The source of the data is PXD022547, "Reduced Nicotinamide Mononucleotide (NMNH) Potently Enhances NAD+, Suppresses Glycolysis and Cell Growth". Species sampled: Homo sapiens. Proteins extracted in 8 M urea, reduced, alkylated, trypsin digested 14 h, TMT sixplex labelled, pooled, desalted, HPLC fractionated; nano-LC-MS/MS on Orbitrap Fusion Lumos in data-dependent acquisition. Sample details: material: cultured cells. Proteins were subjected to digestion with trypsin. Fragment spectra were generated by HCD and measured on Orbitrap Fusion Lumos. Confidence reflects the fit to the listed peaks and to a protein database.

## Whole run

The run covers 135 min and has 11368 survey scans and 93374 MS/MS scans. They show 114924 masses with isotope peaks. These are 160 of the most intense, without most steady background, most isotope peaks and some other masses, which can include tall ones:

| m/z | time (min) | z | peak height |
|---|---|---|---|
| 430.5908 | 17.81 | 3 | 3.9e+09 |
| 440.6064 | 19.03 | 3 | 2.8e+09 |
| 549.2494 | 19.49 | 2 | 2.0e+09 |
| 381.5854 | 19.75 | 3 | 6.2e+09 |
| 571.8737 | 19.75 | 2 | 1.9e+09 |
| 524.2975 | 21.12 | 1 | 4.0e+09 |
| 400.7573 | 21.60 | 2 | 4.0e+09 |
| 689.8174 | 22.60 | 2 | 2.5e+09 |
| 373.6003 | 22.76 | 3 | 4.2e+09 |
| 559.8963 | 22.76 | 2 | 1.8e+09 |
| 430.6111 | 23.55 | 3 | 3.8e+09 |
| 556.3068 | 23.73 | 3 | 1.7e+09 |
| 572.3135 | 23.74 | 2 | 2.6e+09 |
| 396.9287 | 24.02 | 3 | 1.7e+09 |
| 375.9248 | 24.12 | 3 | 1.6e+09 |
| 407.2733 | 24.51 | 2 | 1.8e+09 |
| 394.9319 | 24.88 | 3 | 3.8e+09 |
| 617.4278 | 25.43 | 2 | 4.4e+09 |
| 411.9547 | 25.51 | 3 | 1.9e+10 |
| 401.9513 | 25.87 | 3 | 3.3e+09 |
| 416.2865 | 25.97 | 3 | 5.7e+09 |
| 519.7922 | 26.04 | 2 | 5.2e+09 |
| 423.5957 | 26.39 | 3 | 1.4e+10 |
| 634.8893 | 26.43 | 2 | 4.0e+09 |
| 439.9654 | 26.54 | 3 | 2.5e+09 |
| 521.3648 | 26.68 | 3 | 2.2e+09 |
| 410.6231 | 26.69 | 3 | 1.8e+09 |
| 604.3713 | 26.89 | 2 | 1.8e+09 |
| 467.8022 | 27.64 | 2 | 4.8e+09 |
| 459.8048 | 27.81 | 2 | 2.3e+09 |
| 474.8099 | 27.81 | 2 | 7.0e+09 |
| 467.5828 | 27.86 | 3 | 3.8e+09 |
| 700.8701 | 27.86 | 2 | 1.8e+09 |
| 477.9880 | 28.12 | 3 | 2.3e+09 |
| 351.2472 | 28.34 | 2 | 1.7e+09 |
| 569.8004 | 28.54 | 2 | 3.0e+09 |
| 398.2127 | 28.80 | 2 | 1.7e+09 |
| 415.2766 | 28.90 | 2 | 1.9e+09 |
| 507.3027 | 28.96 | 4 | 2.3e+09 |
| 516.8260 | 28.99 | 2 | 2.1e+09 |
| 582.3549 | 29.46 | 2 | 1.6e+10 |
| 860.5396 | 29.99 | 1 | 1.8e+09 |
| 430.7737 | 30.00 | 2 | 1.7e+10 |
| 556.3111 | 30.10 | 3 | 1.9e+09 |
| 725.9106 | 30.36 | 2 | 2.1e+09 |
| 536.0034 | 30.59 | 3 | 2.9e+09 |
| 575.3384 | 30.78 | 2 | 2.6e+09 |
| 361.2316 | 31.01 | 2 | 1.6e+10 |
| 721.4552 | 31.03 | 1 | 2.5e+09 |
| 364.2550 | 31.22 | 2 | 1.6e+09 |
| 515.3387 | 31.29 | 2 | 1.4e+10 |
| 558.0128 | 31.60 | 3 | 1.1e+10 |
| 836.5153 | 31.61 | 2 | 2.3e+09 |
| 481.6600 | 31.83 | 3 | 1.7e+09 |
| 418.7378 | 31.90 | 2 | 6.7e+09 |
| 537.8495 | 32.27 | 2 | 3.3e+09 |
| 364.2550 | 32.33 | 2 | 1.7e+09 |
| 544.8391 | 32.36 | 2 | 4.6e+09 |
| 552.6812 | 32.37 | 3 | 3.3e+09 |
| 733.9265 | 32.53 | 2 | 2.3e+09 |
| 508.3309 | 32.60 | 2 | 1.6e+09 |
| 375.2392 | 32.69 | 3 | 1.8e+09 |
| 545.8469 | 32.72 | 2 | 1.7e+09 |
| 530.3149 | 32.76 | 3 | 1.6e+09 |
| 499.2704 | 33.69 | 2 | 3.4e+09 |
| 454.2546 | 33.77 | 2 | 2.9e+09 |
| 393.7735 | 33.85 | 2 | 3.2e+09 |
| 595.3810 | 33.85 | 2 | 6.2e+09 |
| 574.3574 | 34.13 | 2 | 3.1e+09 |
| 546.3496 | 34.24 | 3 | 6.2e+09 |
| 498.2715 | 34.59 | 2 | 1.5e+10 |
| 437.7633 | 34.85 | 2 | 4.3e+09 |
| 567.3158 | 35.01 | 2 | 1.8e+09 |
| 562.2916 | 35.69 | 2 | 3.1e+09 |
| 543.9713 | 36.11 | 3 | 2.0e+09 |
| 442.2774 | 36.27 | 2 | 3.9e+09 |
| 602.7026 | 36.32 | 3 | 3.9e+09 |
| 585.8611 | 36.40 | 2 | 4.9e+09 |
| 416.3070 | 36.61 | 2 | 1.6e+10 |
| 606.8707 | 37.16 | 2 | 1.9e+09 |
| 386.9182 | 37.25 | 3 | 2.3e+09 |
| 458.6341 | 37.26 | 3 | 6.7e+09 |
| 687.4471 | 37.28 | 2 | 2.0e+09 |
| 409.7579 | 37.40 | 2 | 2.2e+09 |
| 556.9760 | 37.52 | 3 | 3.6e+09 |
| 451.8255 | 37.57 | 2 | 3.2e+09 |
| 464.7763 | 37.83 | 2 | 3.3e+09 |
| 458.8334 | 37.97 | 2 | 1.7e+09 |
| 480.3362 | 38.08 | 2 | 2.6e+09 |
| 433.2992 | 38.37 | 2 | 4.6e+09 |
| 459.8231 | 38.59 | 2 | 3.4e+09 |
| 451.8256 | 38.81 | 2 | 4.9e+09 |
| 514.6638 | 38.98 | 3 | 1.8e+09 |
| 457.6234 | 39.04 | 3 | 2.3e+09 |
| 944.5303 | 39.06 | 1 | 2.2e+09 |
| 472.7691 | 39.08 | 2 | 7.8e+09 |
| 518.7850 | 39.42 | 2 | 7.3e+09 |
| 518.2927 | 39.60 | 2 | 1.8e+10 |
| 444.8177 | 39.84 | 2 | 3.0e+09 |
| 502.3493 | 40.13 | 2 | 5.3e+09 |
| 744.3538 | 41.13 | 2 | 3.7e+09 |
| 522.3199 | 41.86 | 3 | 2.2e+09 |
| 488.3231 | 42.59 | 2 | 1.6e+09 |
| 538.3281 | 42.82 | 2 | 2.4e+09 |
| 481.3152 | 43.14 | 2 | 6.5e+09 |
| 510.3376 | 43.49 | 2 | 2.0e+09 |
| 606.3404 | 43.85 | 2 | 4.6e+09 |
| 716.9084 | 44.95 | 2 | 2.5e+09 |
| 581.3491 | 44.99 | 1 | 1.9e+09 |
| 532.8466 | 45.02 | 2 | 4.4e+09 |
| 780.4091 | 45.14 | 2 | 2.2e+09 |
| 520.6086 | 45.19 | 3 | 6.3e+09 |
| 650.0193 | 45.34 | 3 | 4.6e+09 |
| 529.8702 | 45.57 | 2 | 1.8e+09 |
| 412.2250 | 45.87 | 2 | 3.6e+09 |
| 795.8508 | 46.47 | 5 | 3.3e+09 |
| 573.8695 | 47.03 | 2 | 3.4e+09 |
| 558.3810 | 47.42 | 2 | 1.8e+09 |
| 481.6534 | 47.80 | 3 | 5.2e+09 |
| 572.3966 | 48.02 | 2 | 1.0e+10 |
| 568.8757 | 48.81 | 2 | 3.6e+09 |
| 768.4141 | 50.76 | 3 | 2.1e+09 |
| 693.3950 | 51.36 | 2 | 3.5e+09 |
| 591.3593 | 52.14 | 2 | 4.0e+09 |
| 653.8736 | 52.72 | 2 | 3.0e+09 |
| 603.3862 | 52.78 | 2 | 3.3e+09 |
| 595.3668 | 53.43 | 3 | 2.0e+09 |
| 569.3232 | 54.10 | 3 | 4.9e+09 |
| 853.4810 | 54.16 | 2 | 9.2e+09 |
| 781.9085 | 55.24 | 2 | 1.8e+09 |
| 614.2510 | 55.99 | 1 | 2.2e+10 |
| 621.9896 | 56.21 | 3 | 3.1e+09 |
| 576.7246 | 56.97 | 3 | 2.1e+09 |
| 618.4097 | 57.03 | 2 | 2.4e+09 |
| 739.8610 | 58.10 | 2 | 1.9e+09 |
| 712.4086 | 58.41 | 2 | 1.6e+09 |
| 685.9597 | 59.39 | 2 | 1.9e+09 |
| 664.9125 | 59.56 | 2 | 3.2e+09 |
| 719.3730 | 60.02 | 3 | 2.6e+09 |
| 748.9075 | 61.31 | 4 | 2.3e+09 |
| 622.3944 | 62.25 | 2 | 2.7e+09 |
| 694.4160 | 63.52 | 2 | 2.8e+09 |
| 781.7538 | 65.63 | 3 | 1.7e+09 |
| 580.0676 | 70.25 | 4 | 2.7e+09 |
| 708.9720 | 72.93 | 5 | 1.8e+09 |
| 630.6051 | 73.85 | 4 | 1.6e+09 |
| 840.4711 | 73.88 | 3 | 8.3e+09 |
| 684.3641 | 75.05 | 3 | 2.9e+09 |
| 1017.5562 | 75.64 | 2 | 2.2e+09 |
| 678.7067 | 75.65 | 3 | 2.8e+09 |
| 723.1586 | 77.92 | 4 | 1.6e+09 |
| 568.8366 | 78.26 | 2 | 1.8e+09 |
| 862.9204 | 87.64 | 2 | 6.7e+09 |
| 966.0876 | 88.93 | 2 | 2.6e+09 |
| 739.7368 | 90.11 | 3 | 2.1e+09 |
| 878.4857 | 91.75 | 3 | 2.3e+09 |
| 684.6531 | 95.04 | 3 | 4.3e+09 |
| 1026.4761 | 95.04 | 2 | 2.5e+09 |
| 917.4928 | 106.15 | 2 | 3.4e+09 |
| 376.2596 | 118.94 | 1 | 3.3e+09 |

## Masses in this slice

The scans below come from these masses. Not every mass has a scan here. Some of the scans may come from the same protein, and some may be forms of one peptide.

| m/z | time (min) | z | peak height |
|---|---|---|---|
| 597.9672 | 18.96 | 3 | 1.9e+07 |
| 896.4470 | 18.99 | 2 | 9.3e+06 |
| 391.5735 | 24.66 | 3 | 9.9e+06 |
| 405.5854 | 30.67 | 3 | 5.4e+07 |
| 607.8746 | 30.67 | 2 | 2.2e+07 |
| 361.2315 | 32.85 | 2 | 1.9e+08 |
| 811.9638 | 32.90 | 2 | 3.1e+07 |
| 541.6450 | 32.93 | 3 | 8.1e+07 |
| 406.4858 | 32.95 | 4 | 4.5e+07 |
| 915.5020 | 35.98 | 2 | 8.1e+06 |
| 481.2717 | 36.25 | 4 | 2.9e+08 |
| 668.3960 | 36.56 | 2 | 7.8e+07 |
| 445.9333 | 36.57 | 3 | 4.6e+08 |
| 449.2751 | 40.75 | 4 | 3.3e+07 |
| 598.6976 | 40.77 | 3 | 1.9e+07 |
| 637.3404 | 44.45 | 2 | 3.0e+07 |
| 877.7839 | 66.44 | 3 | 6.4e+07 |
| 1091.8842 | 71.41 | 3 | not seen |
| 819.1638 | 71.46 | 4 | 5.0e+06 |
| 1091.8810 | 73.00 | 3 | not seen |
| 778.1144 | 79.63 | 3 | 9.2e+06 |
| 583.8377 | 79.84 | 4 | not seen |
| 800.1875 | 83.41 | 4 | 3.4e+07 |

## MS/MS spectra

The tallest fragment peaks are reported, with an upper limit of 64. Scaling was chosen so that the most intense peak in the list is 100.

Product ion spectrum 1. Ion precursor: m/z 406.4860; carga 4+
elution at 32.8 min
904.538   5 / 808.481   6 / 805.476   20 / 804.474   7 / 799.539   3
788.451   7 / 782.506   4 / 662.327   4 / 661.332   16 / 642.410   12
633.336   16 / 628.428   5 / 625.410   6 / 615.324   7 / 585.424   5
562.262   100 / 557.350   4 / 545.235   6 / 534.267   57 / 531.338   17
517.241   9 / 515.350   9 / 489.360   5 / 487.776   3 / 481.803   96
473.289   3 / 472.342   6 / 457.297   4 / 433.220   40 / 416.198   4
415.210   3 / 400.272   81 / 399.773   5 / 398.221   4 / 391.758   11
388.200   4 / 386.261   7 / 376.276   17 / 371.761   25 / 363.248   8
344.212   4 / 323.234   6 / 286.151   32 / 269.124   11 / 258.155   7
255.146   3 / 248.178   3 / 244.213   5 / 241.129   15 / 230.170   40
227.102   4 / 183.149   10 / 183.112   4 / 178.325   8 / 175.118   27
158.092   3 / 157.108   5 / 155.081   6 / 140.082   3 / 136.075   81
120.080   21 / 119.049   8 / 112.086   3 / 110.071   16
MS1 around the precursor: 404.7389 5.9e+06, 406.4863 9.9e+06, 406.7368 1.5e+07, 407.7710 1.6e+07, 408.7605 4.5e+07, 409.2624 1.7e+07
Marked peaks:
immonium R-NH3: 112.086
immonium F: 120.080
immonium Y: 136.075
GP internal: 155.081
y1-H2O: 157.108
y1-NH3: 158.092
y1: 175.118
whole tag: 230.170
y4^3: 248.178
a2: 258.155
b2-NH3: 269.124
b2: 286.151
y3^2: 323.234
y4-NH3^2: 363.248
y4^2: 371.761
y5-NH3^2: 391.758
y5^2: 400.272
b3-H2O: 415.210
b3: 433.220
y6-NH3^2: 473.289
y6^2: 481.803
y2-NH3: 515.350
y7^2: 531.338
a4: 534.267
b4-NH3: 545.235
b4: 562.262
a5: 633.336
b5: 661.332
y5-NH3: 782.506
y5: 799.539
Best candidate: REFEVYGPIK[+229.1629]R - 99%

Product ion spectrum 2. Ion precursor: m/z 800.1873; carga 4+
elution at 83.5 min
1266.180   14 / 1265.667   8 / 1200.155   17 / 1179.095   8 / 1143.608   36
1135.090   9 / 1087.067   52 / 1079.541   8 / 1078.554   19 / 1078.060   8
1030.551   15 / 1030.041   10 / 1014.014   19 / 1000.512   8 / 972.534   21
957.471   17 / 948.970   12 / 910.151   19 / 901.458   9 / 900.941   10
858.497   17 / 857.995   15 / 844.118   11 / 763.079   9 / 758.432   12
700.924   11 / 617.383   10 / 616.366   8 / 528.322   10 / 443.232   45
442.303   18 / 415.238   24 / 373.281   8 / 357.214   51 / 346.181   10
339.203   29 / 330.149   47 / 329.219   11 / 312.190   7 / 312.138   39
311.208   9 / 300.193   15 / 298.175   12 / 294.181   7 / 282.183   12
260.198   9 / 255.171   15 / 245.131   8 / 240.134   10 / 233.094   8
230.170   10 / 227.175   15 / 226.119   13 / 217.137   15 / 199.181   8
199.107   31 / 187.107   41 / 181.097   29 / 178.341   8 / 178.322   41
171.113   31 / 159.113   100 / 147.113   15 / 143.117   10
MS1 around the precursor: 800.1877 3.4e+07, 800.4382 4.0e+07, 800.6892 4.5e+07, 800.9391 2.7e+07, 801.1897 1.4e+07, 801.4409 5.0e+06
Marked peaks: none
Best candidate: no reliable match

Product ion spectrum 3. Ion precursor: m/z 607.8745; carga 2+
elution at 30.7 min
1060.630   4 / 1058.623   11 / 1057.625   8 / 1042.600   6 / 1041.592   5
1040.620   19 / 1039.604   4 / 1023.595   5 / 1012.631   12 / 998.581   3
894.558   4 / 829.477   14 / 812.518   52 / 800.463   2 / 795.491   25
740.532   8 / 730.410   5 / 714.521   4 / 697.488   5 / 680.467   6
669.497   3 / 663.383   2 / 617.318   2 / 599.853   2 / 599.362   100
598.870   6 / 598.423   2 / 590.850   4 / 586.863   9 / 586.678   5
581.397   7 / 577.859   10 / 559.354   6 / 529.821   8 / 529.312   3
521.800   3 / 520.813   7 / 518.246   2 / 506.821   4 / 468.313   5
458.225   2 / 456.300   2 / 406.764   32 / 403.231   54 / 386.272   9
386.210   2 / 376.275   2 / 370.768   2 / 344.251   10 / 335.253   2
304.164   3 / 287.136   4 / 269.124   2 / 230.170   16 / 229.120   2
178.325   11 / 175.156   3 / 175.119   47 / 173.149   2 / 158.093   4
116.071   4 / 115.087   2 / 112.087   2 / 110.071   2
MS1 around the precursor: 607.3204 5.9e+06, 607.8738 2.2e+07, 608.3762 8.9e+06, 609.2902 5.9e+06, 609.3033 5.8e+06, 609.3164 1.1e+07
Marked peaks:
immonium R-NH3: 112.087
y1-NH3: 158.093
y1: 175.119
VE internal: 229.120
whole tag: 230.170
y2-NH3: 287.136
y2: 304.164
b1: 386.272
y3: 403.231
b5^2: 406.764
b6^2: 456.300
b2-NH3: 468.313
b7^2: 520.813
b3-NH3: 581.397
b3: 598.423
parent-H2O^2: 598.870
parent-NH3^2: 599.362
y5: 617.318
a4: 669.497
b4-NH3: 680.467
b4: 697.488
y6: 730.410
b5-NH3: 795.491
b5: 812.518
y7: 829.477
b6-NH3: 894.558
a7: 1012.631
b7-NH3: 1023.595
b7: 1040.620
Best candidate: [+229.1629]-RVLVDVER - 99%

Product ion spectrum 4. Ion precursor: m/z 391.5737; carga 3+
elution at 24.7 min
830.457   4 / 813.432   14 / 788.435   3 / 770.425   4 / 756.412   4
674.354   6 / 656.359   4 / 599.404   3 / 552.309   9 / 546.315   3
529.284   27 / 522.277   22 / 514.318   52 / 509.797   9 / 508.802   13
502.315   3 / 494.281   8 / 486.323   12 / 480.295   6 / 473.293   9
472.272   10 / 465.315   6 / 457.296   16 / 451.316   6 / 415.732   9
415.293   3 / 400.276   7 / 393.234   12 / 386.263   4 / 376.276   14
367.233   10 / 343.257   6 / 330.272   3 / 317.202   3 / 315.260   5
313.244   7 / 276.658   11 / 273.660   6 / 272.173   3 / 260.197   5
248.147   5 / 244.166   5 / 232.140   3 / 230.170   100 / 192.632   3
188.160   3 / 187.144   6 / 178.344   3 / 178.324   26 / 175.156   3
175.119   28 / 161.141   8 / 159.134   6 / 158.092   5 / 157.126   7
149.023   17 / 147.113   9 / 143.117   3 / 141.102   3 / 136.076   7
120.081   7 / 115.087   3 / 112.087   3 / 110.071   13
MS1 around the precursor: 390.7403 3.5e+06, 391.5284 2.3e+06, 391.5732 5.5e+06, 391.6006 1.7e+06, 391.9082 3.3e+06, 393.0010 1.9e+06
Marked peaks:
immonium R-NH3: 112.087
y1-NH3: 158.092
y1: 175.119
whole tag: 230.170
y5^2: 273.660
a1: 315.260
b1: 343.257
b2: 400.276
y9^2: 415.732
b3: 457.296
a4: 486.323
b4: 514.318
y5-NH3: 529.284
y5: 546.315
y8-NH3: 756.412
y9-NH3: 813.432
y9: 830.457
Best candidate: [+229.1629]-LGGGLGGTRR - 99%

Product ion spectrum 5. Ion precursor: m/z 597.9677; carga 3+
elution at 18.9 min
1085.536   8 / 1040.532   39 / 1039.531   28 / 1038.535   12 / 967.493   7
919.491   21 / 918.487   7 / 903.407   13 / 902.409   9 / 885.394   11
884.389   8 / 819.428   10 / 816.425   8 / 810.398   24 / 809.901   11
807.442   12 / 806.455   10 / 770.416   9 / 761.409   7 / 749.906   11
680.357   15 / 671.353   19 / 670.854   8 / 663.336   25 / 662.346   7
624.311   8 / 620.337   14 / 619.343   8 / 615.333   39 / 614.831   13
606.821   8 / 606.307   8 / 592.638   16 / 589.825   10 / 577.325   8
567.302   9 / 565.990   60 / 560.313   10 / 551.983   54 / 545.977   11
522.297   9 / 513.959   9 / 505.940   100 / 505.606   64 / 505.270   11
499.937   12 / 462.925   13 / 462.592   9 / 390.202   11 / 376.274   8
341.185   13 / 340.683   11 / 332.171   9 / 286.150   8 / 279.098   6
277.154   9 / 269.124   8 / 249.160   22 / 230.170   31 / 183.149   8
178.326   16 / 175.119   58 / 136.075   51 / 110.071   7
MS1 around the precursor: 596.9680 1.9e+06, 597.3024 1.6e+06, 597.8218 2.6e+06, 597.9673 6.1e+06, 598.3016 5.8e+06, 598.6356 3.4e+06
Marked peaks:
immonium H: 110.071
immonium Y: 136.075
y1: 175.119
b2: 279.098
y5-NH3^2: 332.171
y5^2: 340.683
y13^3: 505.270
y11^2: 614.831
y5-H2O: 662.346
y5-NH3: 663.336
y5: 680.357
b8-H2O: 884.389
b8: 902.409
Best candidate: YDERPGPSPLPHRDR - 75%; alternatively something unlisted - 25%

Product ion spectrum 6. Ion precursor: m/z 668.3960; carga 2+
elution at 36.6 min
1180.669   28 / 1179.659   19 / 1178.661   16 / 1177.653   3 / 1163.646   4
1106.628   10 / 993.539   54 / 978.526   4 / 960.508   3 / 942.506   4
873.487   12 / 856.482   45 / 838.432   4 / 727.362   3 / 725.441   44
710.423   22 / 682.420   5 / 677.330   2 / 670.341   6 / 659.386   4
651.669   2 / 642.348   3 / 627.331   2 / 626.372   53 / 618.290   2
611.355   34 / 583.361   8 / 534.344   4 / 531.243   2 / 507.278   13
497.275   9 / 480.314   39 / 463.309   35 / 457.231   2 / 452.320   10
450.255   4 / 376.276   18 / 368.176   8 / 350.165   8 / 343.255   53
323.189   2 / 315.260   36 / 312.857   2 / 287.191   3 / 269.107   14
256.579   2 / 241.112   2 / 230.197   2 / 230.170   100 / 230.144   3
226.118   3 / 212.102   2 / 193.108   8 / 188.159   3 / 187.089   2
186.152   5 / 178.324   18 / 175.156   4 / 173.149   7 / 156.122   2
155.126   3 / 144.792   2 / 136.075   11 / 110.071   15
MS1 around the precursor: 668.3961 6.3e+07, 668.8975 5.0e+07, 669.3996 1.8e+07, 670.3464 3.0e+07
Marked peaks:
immonium H: 110.071
immonium Y: 136.075
whole tag: 230.170
HM-CO internal: 241.112
HM internal: 269.107
a1: 315.260
b1: 343.255
HMV internal: 368.176
y1: 376.276
a2: 452.320
y2: 463.309
b2: 480.314
y6^2: 497.275
HMVY internal: 531.243
a3: 583.361
b3: 611.355
y3: 626.372
parent-H2O^2: 659.386
b4: 710.423
y4: 725.441
y5: 856.482
b5: 873.487
b6-H2O: 942.506
y6: 993.539
Best candidate: [+229.1629]-IHMVYSK[+229.1629] - 99%

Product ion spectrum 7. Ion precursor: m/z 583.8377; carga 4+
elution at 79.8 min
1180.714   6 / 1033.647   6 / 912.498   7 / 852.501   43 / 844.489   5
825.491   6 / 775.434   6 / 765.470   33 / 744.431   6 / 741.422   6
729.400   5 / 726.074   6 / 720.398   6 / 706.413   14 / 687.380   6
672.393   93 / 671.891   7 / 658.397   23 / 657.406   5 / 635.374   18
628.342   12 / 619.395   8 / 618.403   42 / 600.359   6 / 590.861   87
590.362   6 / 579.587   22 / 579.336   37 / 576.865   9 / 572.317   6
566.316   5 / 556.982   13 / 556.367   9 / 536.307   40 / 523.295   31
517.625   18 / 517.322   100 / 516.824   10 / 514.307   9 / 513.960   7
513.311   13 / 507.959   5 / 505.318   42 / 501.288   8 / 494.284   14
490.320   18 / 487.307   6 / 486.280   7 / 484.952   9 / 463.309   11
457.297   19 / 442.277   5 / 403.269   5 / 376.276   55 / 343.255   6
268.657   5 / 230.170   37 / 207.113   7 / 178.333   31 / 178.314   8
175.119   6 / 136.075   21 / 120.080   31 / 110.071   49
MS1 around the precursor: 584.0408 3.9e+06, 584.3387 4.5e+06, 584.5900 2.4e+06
Marked peaks:
immonium H: 110.071
immonium F: 120.080
immonium Y: 136.075
whole tag: 230.170
y1: 376.276
b3^2: 403.269
y6-H2O^2: 486.280
y2-H2O: 487.307
b8^3: 494.284
y2: 505.318
b5^2: 517.322
b9^3: 523.295
b10^3: 572.317
parent-H2O^4: 579.336
parent-NH3^4: 579.587
b6^2: 590.861
y3: 618.403
b7^2: 672.393
y4: 765.470
b9-H2O^2: 775.434
y5: 852.501
b5: 1033.647
b6: 1180.714
Best candidate: [+229.1629]-K[+229.1629]AFLDFYHSFLEK[+229.1629] - 99%

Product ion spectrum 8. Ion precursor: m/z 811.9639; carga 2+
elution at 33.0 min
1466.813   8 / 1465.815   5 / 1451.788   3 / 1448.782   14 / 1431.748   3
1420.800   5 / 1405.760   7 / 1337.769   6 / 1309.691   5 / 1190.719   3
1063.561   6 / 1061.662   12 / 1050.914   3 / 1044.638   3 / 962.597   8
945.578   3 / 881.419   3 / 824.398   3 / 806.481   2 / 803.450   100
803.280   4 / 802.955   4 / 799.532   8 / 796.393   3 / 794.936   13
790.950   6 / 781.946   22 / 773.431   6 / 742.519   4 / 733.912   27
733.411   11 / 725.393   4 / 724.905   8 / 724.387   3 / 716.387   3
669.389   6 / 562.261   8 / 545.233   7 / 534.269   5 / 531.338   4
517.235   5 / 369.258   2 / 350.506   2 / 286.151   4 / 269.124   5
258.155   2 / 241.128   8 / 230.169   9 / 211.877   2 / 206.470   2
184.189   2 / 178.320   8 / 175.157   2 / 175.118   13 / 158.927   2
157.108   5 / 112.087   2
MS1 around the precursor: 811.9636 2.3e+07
Same neutral mass as scan 1, in a different charge state and at about the same time. The peaks in common include scan 1's b2, b4, y1, y5 and y7^2.
Marked peaks:
immonium R-NH3: 112.087
y1-H2O: 157.108
y1: 175.118
whole tag: 230.169
a2: 258.155
b2-NH3: 269.124
b2: 286.151
y7^2: 531.338
a4: 534.269
b4-NH3: 545.233
b4: 562.261
y9^2: 669.389
b10-NH3^2: 716.387
b10^2: 724.905
y10-NH3^2: 725.393
y10^2: 733.912
y4: 742.519
a6: 796.393
y5: 799.532
parent-H2O^2: 802.955
parent-NH3^2: 803.450
b6: 824.398
b7: 881.419
y6-NH3: 945.578
y6: 962.597
y7-NH3: 1044.638
y7: 1061.662
y8: 1190.719
y9: 1337.769
b10: 1448.782
y10: 1466.813
Best candidate: REFEVYGPIK[+229.1629]R - 99%

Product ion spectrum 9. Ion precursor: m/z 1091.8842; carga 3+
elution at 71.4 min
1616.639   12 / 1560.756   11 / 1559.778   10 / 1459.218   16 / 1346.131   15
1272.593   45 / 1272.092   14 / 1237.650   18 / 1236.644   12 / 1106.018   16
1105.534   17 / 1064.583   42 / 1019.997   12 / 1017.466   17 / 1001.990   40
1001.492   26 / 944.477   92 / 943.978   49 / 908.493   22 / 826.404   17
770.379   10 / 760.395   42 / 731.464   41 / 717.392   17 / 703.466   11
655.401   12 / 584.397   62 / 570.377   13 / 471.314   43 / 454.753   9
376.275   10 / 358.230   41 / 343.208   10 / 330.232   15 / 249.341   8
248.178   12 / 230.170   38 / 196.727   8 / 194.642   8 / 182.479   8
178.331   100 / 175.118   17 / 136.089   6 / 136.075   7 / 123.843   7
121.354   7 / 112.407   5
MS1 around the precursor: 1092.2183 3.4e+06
Marked peaks:
y1: 175.118
whole tag: 230.170
a1: 330.232
y3: 343.208
b1: 358.230
y10^2: 454.753
b2: 471.314
b3: 584.397
a4: 703.466
b4: 731.464
y10: 908.493
y21^2: 943.978
y21^2 isotope: 944.477
y22^2: 1001.492
y22^2 isotope: 1001.990
y12: 1064.583
b19^2: 1105.534
y14: 1236.644
y14 isotope: 1237.650
y27^2: 1272.092
Best candidate: [+229.1629]-QLLFPAEEDN[+0.9840]GAGPPRDGDGVPGGGPLSPAR - 40%; alternatively something unlisted - 60%

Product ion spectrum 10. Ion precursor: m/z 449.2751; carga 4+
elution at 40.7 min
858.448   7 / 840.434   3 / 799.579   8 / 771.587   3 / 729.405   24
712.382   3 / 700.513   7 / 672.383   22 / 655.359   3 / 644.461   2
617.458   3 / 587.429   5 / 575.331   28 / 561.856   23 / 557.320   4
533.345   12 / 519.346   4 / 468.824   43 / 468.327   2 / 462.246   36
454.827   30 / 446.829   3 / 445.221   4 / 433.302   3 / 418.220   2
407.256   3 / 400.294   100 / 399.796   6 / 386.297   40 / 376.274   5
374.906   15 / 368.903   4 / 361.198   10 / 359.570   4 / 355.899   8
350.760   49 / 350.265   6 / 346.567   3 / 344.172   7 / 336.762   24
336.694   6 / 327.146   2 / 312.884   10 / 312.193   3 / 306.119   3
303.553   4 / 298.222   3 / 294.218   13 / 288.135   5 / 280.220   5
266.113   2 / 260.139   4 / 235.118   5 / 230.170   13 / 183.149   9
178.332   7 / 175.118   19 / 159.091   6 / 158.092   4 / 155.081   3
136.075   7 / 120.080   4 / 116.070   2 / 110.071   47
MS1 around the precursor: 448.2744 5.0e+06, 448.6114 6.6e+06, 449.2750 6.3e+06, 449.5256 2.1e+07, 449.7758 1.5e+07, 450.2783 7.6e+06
Marked peaks:
immonium H: 110.071
GP internal: 155.081
y1-NH3: 158.092
immonium W: 159.091
y1: 175.118
whole tag: 230.170
TW-CO internal: 260.139
TW internal: 288.135
b1^2: 294.218
PLT internal: 312.193
b4^3: 312.884
y5^2: 336.694
y2-NH3: 344.172
b2^2: 350.760
b5^3: 355.899
y2: 361.198
b6^3: 374.906
b3^2: 400.294
b7^3: 407.256
y3-NH3: 445.221
y3: 462.246
b4^2: 468.824
b5^2: 533.345
y4-H2O: 557.320
b6^2: 561.856
y4: 575.331
b1: 587.429
y5-NH3: 655.359
y5: 672.383
b2: 700.513
y6-NH3: 712.382
y6: 729.405
a3: 771.587
b3: 799.579
y7-H2O: 840.434
y7: 858.448
Best candidate: [+229.1629]-K[+229.1629]LVHEGPLTWR - 99%

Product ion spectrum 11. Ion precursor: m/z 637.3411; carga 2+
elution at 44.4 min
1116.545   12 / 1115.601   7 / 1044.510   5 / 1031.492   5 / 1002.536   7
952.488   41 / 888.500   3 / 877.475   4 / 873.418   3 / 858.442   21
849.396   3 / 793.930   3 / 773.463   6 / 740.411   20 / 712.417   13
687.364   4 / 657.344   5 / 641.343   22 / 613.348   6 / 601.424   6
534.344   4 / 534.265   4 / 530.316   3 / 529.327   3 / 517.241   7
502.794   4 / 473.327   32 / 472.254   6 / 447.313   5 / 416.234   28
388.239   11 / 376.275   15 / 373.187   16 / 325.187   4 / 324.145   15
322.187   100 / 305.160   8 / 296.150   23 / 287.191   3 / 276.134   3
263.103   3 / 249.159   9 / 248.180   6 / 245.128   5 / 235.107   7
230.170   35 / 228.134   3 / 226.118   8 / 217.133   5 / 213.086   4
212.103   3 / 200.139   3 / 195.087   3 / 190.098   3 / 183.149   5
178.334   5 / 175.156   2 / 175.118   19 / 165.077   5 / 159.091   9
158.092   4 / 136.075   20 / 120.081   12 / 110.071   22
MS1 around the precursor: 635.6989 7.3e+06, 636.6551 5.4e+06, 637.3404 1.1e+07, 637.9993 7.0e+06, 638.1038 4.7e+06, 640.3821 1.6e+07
Marked peaks:
immonium F: 120.081
y1-NH3: 158.092
y1: 175.118
QV-CO internal: 200.139
PD internal: 213.086
PQ internal: 226.118
QV internal: 228.134
whole tag: 230.170
DF-CO internal: 235.107
DF internal: 263.103
b1: 287.191
y2-NH3: 305.160
y2: 322.187
PQV internal: 325.187
a2: 388.239
b2: 416.234
y4-NH3: 517.241
y4: 534.265
a4: 613.348
b4: 641.343
a5: 712.417
b5: 740.411
y7: 858.442
b7: 952.488
Best candidate: [+229.1629]-GEPQVPDFR - 99%

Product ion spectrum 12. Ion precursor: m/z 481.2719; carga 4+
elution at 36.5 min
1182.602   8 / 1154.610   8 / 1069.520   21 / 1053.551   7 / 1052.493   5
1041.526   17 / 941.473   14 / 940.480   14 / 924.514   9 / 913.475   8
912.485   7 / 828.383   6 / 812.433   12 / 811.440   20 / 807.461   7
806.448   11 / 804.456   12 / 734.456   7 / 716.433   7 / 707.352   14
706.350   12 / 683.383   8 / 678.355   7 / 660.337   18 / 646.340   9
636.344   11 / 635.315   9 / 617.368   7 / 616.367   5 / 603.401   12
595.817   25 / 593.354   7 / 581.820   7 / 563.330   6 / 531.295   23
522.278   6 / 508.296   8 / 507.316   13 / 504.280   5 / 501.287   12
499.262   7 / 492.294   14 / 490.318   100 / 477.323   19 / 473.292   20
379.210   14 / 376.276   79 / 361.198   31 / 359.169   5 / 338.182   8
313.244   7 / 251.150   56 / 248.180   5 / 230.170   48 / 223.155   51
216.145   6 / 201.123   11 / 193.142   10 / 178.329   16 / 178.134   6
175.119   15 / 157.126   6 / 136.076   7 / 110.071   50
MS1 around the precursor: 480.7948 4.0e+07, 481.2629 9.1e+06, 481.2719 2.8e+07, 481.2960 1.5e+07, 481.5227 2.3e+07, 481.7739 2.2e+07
Marked peaks: none
Best candidate: unidentified

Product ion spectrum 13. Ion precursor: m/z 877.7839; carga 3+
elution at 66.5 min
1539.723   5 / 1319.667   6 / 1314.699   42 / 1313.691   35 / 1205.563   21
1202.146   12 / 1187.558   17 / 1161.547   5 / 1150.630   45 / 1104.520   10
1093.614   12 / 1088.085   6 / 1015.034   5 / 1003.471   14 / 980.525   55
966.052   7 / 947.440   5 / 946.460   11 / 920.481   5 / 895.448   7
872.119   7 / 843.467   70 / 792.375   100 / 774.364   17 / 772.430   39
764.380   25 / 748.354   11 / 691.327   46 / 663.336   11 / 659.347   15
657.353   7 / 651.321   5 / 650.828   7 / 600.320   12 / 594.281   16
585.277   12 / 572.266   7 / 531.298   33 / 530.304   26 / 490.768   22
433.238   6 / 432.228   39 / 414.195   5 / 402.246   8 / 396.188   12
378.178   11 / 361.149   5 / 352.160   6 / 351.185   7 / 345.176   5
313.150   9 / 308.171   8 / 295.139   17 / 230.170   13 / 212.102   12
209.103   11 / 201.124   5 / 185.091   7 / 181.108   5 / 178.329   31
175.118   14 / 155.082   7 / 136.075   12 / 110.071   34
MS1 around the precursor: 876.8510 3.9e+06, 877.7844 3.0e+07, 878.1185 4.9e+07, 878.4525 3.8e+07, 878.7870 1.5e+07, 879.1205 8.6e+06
Marked peaks:
immonium H: 110.071
immonium Y: 136.075
PG internal: 155.082
y1: 175.118
HA-CO internal: 181.108
HA internal: 209.103
PGG internal: 212.102
whole tag: 230.170
GLH internal: 308.171
TPGG internal: 313.150
y4: 402.246
PGGTT internal: 414.195
b2: 432.228
y9^2: 490.768
y5: 530.304
b3: 531.298
y12^2: 657.353
y6: 659.347
a4: 663.336
b4: 691.327
a5: 764.380
y7: 772.430
b5-H2O: 774.364
b5: 792.375
y8: 843.467
y18^2: 920.481
y9: 980.525
b8: 1003.471
y10: 1093.614
b9: 1104.520
y11: 1150.630
b10-H2O: 1187.558
b10: 1205.563
y12: 1313.691
y12 isotope: 1314.699
Best candidate: [+229.1629]-SDVC[+57.0215]TPGGTTIYGLHALEQGGLR - 99%

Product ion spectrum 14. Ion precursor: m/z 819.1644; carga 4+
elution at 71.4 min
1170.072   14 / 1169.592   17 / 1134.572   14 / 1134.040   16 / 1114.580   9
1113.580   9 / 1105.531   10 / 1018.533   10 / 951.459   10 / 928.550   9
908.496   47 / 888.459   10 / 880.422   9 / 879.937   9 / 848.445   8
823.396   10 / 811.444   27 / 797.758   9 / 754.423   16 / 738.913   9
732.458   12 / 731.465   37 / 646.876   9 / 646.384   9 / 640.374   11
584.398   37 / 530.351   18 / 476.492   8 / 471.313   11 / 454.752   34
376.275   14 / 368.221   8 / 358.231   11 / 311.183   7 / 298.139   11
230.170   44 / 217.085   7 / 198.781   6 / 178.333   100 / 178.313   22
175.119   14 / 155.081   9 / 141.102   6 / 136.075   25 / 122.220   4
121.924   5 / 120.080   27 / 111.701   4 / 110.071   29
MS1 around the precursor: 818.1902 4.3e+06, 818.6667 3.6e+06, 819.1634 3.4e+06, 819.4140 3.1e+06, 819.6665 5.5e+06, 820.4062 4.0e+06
Marked peaks:
immonium F: 120.080
y1: 175.119
whole tag: 230.170
PAE internal: 298.139
b1: 358.231
y10^2: 454.752
b2: 471.313
b3: 584.398
y6: 640.374
b4: 731.465
y8: 754.423
y9: 811.444
y10: 908.496
b19^2: 1105.531
b20^2: 1134.040
Best candidate: [+229.1629]-QLLFPAEEDN[+0.9840]GAGPPRDGDGVPGGGPLSPAR - 40%; alternatively something unlisted - 60%

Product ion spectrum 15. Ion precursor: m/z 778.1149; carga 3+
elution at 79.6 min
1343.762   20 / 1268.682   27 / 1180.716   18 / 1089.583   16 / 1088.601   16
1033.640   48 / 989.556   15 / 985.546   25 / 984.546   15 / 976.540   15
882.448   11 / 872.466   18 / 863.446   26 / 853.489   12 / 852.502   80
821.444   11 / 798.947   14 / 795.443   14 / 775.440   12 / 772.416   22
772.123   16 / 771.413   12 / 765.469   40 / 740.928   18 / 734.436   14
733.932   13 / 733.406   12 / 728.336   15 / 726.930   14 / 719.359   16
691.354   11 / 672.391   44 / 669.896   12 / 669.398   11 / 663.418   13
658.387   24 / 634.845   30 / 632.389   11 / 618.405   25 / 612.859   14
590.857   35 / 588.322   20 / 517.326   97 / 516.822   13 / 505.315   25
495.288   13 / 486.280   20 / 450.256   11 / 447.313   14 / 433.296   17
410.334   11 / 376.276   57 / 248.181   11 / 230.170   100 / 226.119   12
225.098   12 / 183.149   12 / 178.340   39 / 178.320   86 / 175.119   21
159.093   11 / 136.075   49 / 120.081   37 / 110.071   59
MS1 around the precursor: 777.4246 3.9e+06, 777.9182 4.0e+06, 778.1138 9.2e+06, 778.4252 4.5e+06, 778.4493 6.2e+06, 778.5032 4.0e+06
Same neutral mass as scan 7, at another charge and at about the same time. Recurring here: scan 7's b6, b6^2, b7^2, y1, y2, y3, y4 and y5.
Marked peaks:
immonium H: 110.071
immonium F: 120.081
immonium Y: 136.075
HS internal: 225.098
whole tag: 230.170
y1: 376.276
y6-H2O^2: 486.280
y6^2: 495.288
y2: 505.315
b5^2: 517.326
b6^2: 590.857
y3: 618.405
b7^2: 672.391
b8^2: 740.928
y4: 765.469
parent-H2O^3: 772.123
b9-H2O^2: 775.440
y5: 852.502
y6: 989.556
b5: 1033.640
b6: 1180.716
b7: 1343.762
Best candidate: [+229.1629]-K[+229.1629]AFLDFYHSFLEK[+229.1629] - 99%

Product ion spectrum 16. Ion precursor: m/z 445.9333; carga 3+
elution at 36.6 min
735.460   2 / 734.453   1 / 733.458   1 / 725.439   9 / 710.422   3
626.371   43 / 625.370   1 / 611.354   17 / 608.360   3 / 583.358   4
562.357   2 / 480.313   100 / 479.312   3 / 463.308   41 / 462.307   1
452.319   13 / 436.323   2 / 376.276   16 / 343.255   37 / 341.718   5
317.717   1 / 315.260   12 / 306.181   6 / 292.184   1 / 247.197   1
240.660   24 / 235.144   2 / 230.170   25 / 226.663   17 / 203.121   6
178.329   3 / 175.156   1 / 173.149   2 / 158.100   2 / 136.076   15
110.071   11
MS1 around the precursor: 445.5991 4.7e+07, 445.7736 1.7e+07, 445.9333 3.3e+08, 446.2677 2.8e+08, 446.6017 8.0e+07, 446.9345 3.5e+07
The same neutral mass as scan 6, in a different charge state and at about the same time. The peaks in common include that scan's b1, b2, b3, b4, y1, y2, y3 and y4.
Marked peaks:
immonium H: 110.071
immonium Y: 136.076
whole tag: 230.170
b2^2: 240.660
b3^2: 306.181
a1: 315.260
b1: 343.255
y1: 376.276
a2: 452.319
b2-H2O: 462.307
y2: 463.308
b2: 480.313
a3: 583.358
y3-H2O: 608.360
b3: 611.354
y3: 626.371
b4: 710.422
y4: 725.439
Best candidate: [+229.1629]-IHMVYSK[+229.1629] - 99%

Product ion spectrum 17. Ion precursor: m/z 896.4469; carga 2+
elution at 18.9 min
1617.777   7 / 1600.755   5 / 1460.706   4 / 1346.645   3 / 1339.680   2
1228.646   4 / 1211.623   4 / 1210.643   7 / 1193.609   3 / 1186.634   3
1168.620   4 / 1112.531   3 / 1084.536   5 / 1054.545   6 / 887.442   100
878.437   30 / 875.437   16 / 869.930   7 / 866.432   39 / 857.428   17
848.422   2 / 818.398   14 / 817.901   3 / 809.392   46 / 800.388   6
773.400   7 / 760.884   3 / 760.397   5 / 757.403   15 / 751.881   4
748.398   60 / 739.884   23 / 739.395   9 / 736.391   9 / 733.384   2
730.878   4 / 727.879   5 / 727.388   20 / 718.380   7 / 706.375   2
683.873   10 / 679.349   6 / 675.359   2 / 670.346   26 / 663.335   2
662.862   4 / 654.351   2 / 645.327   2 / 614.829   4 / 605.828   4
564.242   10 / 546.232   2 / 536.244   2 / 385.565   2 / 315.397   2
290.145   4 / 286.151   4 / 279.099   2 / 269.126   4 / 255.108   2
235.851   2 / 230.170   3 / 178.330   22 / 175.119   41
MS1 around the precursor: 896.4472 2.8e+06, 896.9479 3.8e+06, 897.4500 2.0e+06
Marked peaks:
y1: 175.119
b2: 279.099
ER internal: 286.151
y2: 290.145
a4: 536.244
b4-H2O: 546.232
b4: 564.242
y11-H2O^2: 605.828
y11^2: 614.829
y5-NH3: 663.335
y12-H2O^2: 683.873
y13-H2O^2: 748.398
b13^2: 751.881
y13^2: 757.403
b14-H2O^2: 800.388
b14^2: 809.392
parent-H2O^2: 887.442
a10: 1084.536
b10: 1112.531
y11-H2O: 1210.643
y11-NH3: 1211.623
y11: 1228.646
b12: 1346.645
b14-NH3: 1600.755
b14: 1617.777
Best candidate: YDERPGPSPLPHRDR - 75%; alternatively something unlisted - 25%

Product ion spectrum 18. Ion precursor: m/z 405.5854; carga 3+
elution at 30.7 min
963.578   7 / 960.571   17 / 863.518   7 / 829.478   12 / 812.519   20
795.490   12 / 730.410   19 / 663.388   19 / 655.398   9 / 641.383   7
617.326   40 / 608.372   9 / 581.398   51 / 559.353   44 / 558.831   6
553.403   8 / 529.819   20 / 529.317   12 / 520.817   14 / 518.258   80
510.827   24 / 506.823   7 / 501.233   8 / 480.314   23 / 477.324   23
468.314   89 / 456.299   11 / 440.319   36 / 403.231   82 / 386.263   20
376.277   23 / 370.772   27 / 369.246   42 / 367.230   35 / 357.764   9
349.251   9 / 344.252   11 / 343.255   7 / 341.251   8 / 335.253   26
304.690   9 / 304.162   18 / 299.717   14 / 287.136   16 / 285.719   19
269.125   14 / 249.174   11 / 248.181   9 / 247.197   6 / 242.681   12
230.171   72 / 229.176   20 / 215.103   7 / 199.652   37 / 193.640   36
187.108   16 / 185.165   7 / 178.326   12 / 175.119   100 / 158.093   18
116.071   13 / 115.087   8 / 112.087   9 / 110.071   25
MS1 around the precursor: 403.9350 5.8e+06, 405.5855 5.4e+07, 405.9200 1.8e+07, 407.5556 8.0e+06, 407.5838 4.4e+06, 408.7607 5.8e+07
The same neutral mass as scan 3, in a different charge state and at about the same time. Shared peaks include that scan's b6^2, b7^2, y1, y2, y3, y5, y6 and y7.
Marked peaks:
immonium R-NH3: 112.087
y1-NH3: 158.093
y1: 175.119
VD-CO internal: 187.108
b1^2: 193.640
VD internal: 215.103
whole tag: 230.171
y2-NH3: 287.136
b3^2: 299.717
y2: 304.162
b4^2: 349.251
y3: 403.231
b6^2: 456.299
b2-NH3: 468.314
y4-NH3: 501.233
y4: 518.258
b7^2: 520.817
b3-NH3: 581.398
y5: 617.326
y6: 730.410
b5-NH3: 795.490
b5: 812.519
y7: 829.478
Best candidate: [+229.1629]-RVLVDVER - 99%

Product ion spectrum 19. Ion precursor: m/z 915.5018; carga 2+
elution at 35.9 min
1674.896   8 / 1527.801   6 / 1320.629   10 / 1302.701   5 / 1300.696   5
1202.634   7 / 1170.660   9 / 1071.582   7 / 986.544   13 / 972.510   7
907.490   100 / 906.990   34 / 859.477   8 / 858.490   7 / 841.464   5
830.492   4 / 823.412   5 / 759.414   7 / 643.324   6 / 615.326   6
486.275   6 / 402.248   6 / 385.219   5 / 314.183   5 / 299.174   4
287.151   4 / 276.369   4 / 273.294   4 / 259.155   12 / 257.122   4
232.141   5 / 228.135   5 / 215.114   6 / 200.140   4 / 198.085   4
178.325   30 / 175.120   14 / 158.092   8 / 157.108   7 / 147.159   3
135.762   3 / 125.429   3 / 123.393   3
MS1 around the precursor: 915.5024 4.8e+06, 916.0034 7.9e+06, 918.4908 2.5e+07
Marked peaks:
y1-H2O: 157.108
y1-NH3: 158.092
y1: 175.120
y2-NH3: 215.114
AVG internal: 228.135
y2: 232.141
b2-NH3: 287.151
QVA internal: 299.174
y3-NH3: 314.183
y4-NH3: 385.219
y4: 402.248
b5-NH3: 643.324
b6: 759.414
a7: 830.492
b7-NH3: 841.464
b7: 858.490
parent-NH3^2: 906.990
y9: 972.510
b8: 986.544
y10: 1071.582
y11: 1170.660
Best candidate: RFVQEVVQSQQVAVGR - 90%

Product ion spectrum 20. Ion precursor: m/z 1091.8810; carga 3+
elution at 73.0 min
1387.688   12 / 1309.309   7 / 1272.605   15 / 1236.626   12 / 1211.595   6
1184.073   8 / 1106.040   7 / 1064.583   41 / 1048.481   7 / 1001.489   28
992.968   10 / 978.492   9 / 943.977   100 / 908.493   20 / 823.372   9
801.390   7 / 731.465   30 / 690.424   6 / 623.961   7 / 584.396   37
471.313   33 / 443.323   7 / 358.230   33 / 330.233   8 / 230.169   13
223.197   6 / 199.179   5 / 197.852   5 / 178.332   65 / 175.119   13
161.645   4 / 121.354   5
Marked peaks:
y1: 175.119
whole tag: 230.169
a1: 330.233
b1: 358.230
b2: 471.313
b3: 584.396
b4: 731.465
y10: 908.493
y21^2: 943.977
y22-NH3^2: 992.968
y22^2: 1001.489
y12: 1064.583
y14: 1236.626
b10: 1387.688
Best candidate: [+229.1629]-QLLFPAEEDN[+0.9840]GAGPPRDGDGVPGGGPLSPAR - 90%

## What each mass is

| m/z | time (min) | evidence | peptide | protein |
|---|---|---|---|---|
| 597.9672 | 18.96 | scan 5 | YDERPGPSPLPHRDR (uncertain) | SNRNP70, if the peptide is right |
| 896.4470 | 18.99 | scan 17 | YDERPGPSPLPHRDR (uncertain) | SNRNP70, if the peptide is right |
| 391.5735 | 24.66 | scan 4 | [+229.1629]-LGGGLGGTRR | SNRNP70 |
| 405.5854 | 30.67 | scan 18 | [+229.1629]-RVLVDVER | SNRNP70 |
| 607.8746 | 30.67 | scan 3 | [+229.1629]-RVLVDVER | SNRNP70 |
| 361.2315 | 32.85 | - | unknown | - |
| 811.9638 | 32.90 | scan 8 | REFEVYGPIK[+229.1629]R | SNRNP70 |
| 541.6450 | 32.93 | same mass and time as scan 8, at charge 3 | REFEVYGPIK[+229.1629]R | SNRNP70 |
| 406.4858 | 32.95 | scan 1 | REFEVYGPIK[+229.1629]R | SNRNP70 |
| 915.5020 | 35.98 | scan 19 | RFVQEVVQSQQVAVGR | ARHGEF1 |
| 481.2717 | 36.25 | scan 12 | unknown | - |
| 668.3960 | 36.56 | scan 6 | [+229.1629]-IHMVYSK[+229.1629] | SNRNP70 |
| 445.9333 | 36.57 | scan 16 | [+229.1629]-IHMVYSK[+229.1629] | SNRNP70 |
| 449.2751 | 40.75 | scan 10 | [+229.1629]-K[+229.1629]LVHEGPLTWR | ARHGEF1 |
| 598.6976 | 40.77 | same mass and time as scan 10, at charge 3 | [+229.1629]-K[+229.1629]LVHEGPLTWR | ARHGEF1 |
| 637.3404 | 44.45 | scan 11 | [+229.1629]-GEPQVPDFR | ARHGEF1 |
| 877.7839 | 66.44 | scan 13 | [+229.1629]-SDVC[+57.0215]TPGGTTIYGLHALEQGGLR | PYCR3 |
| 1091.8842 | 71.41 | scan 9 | [+229.1629]-QLLFPAEEDN[+0.9840]GAGPPRDGDGVPGGGPLSPAR (only a guess) | ARHGEF1, if the peptide is right |
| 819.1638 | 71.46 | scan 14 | [+229.1629]-QLLFPAEEDN[+0.9840]GAGPPRDGDGVPGGGPLSPAR (only a guess) | ARHGEF1, if the peptide is right |
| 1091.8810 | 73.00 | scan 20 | [+229.1629]-QLLFPAEEDN[+0.9840]GAGPPRDGDGVPGGGPLSPAR | ARHGEF1 |
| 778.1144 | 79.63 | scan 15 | [+229.1629]-K[+229.1629]AFLDFYHSFLEK[+229.1629] | ARHGEF1 |
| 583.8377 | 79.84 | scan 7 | [+229.1629]-K[+229.1629]AFLDFYHSFLEK[+229.1629] | ARHGEF1 |
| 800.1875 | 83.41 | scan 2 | unknown | - |

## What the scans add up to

- Scans 1, 3, 4, 6, 8, 16 and 18: 4 peptides of U1 small nuclear ribonucleoprotein 70 kDa (SNRNP70, P08621). These scans cover residues 121-138, 173-180 and 192-201 of its 437 residues. Scans 5 and 17 may belong here too.
- Scans 7, 10, 11, 15, 19 and 20: 5 peptides of Rho guanine nucleotide exchange factor 1 (ARHGEF1, Q92888). These scans cover residues 94-106, 137-152, 277-285, 647-657 and 836-866 of its 912 residues. Scans 9 and 14 may belong here too.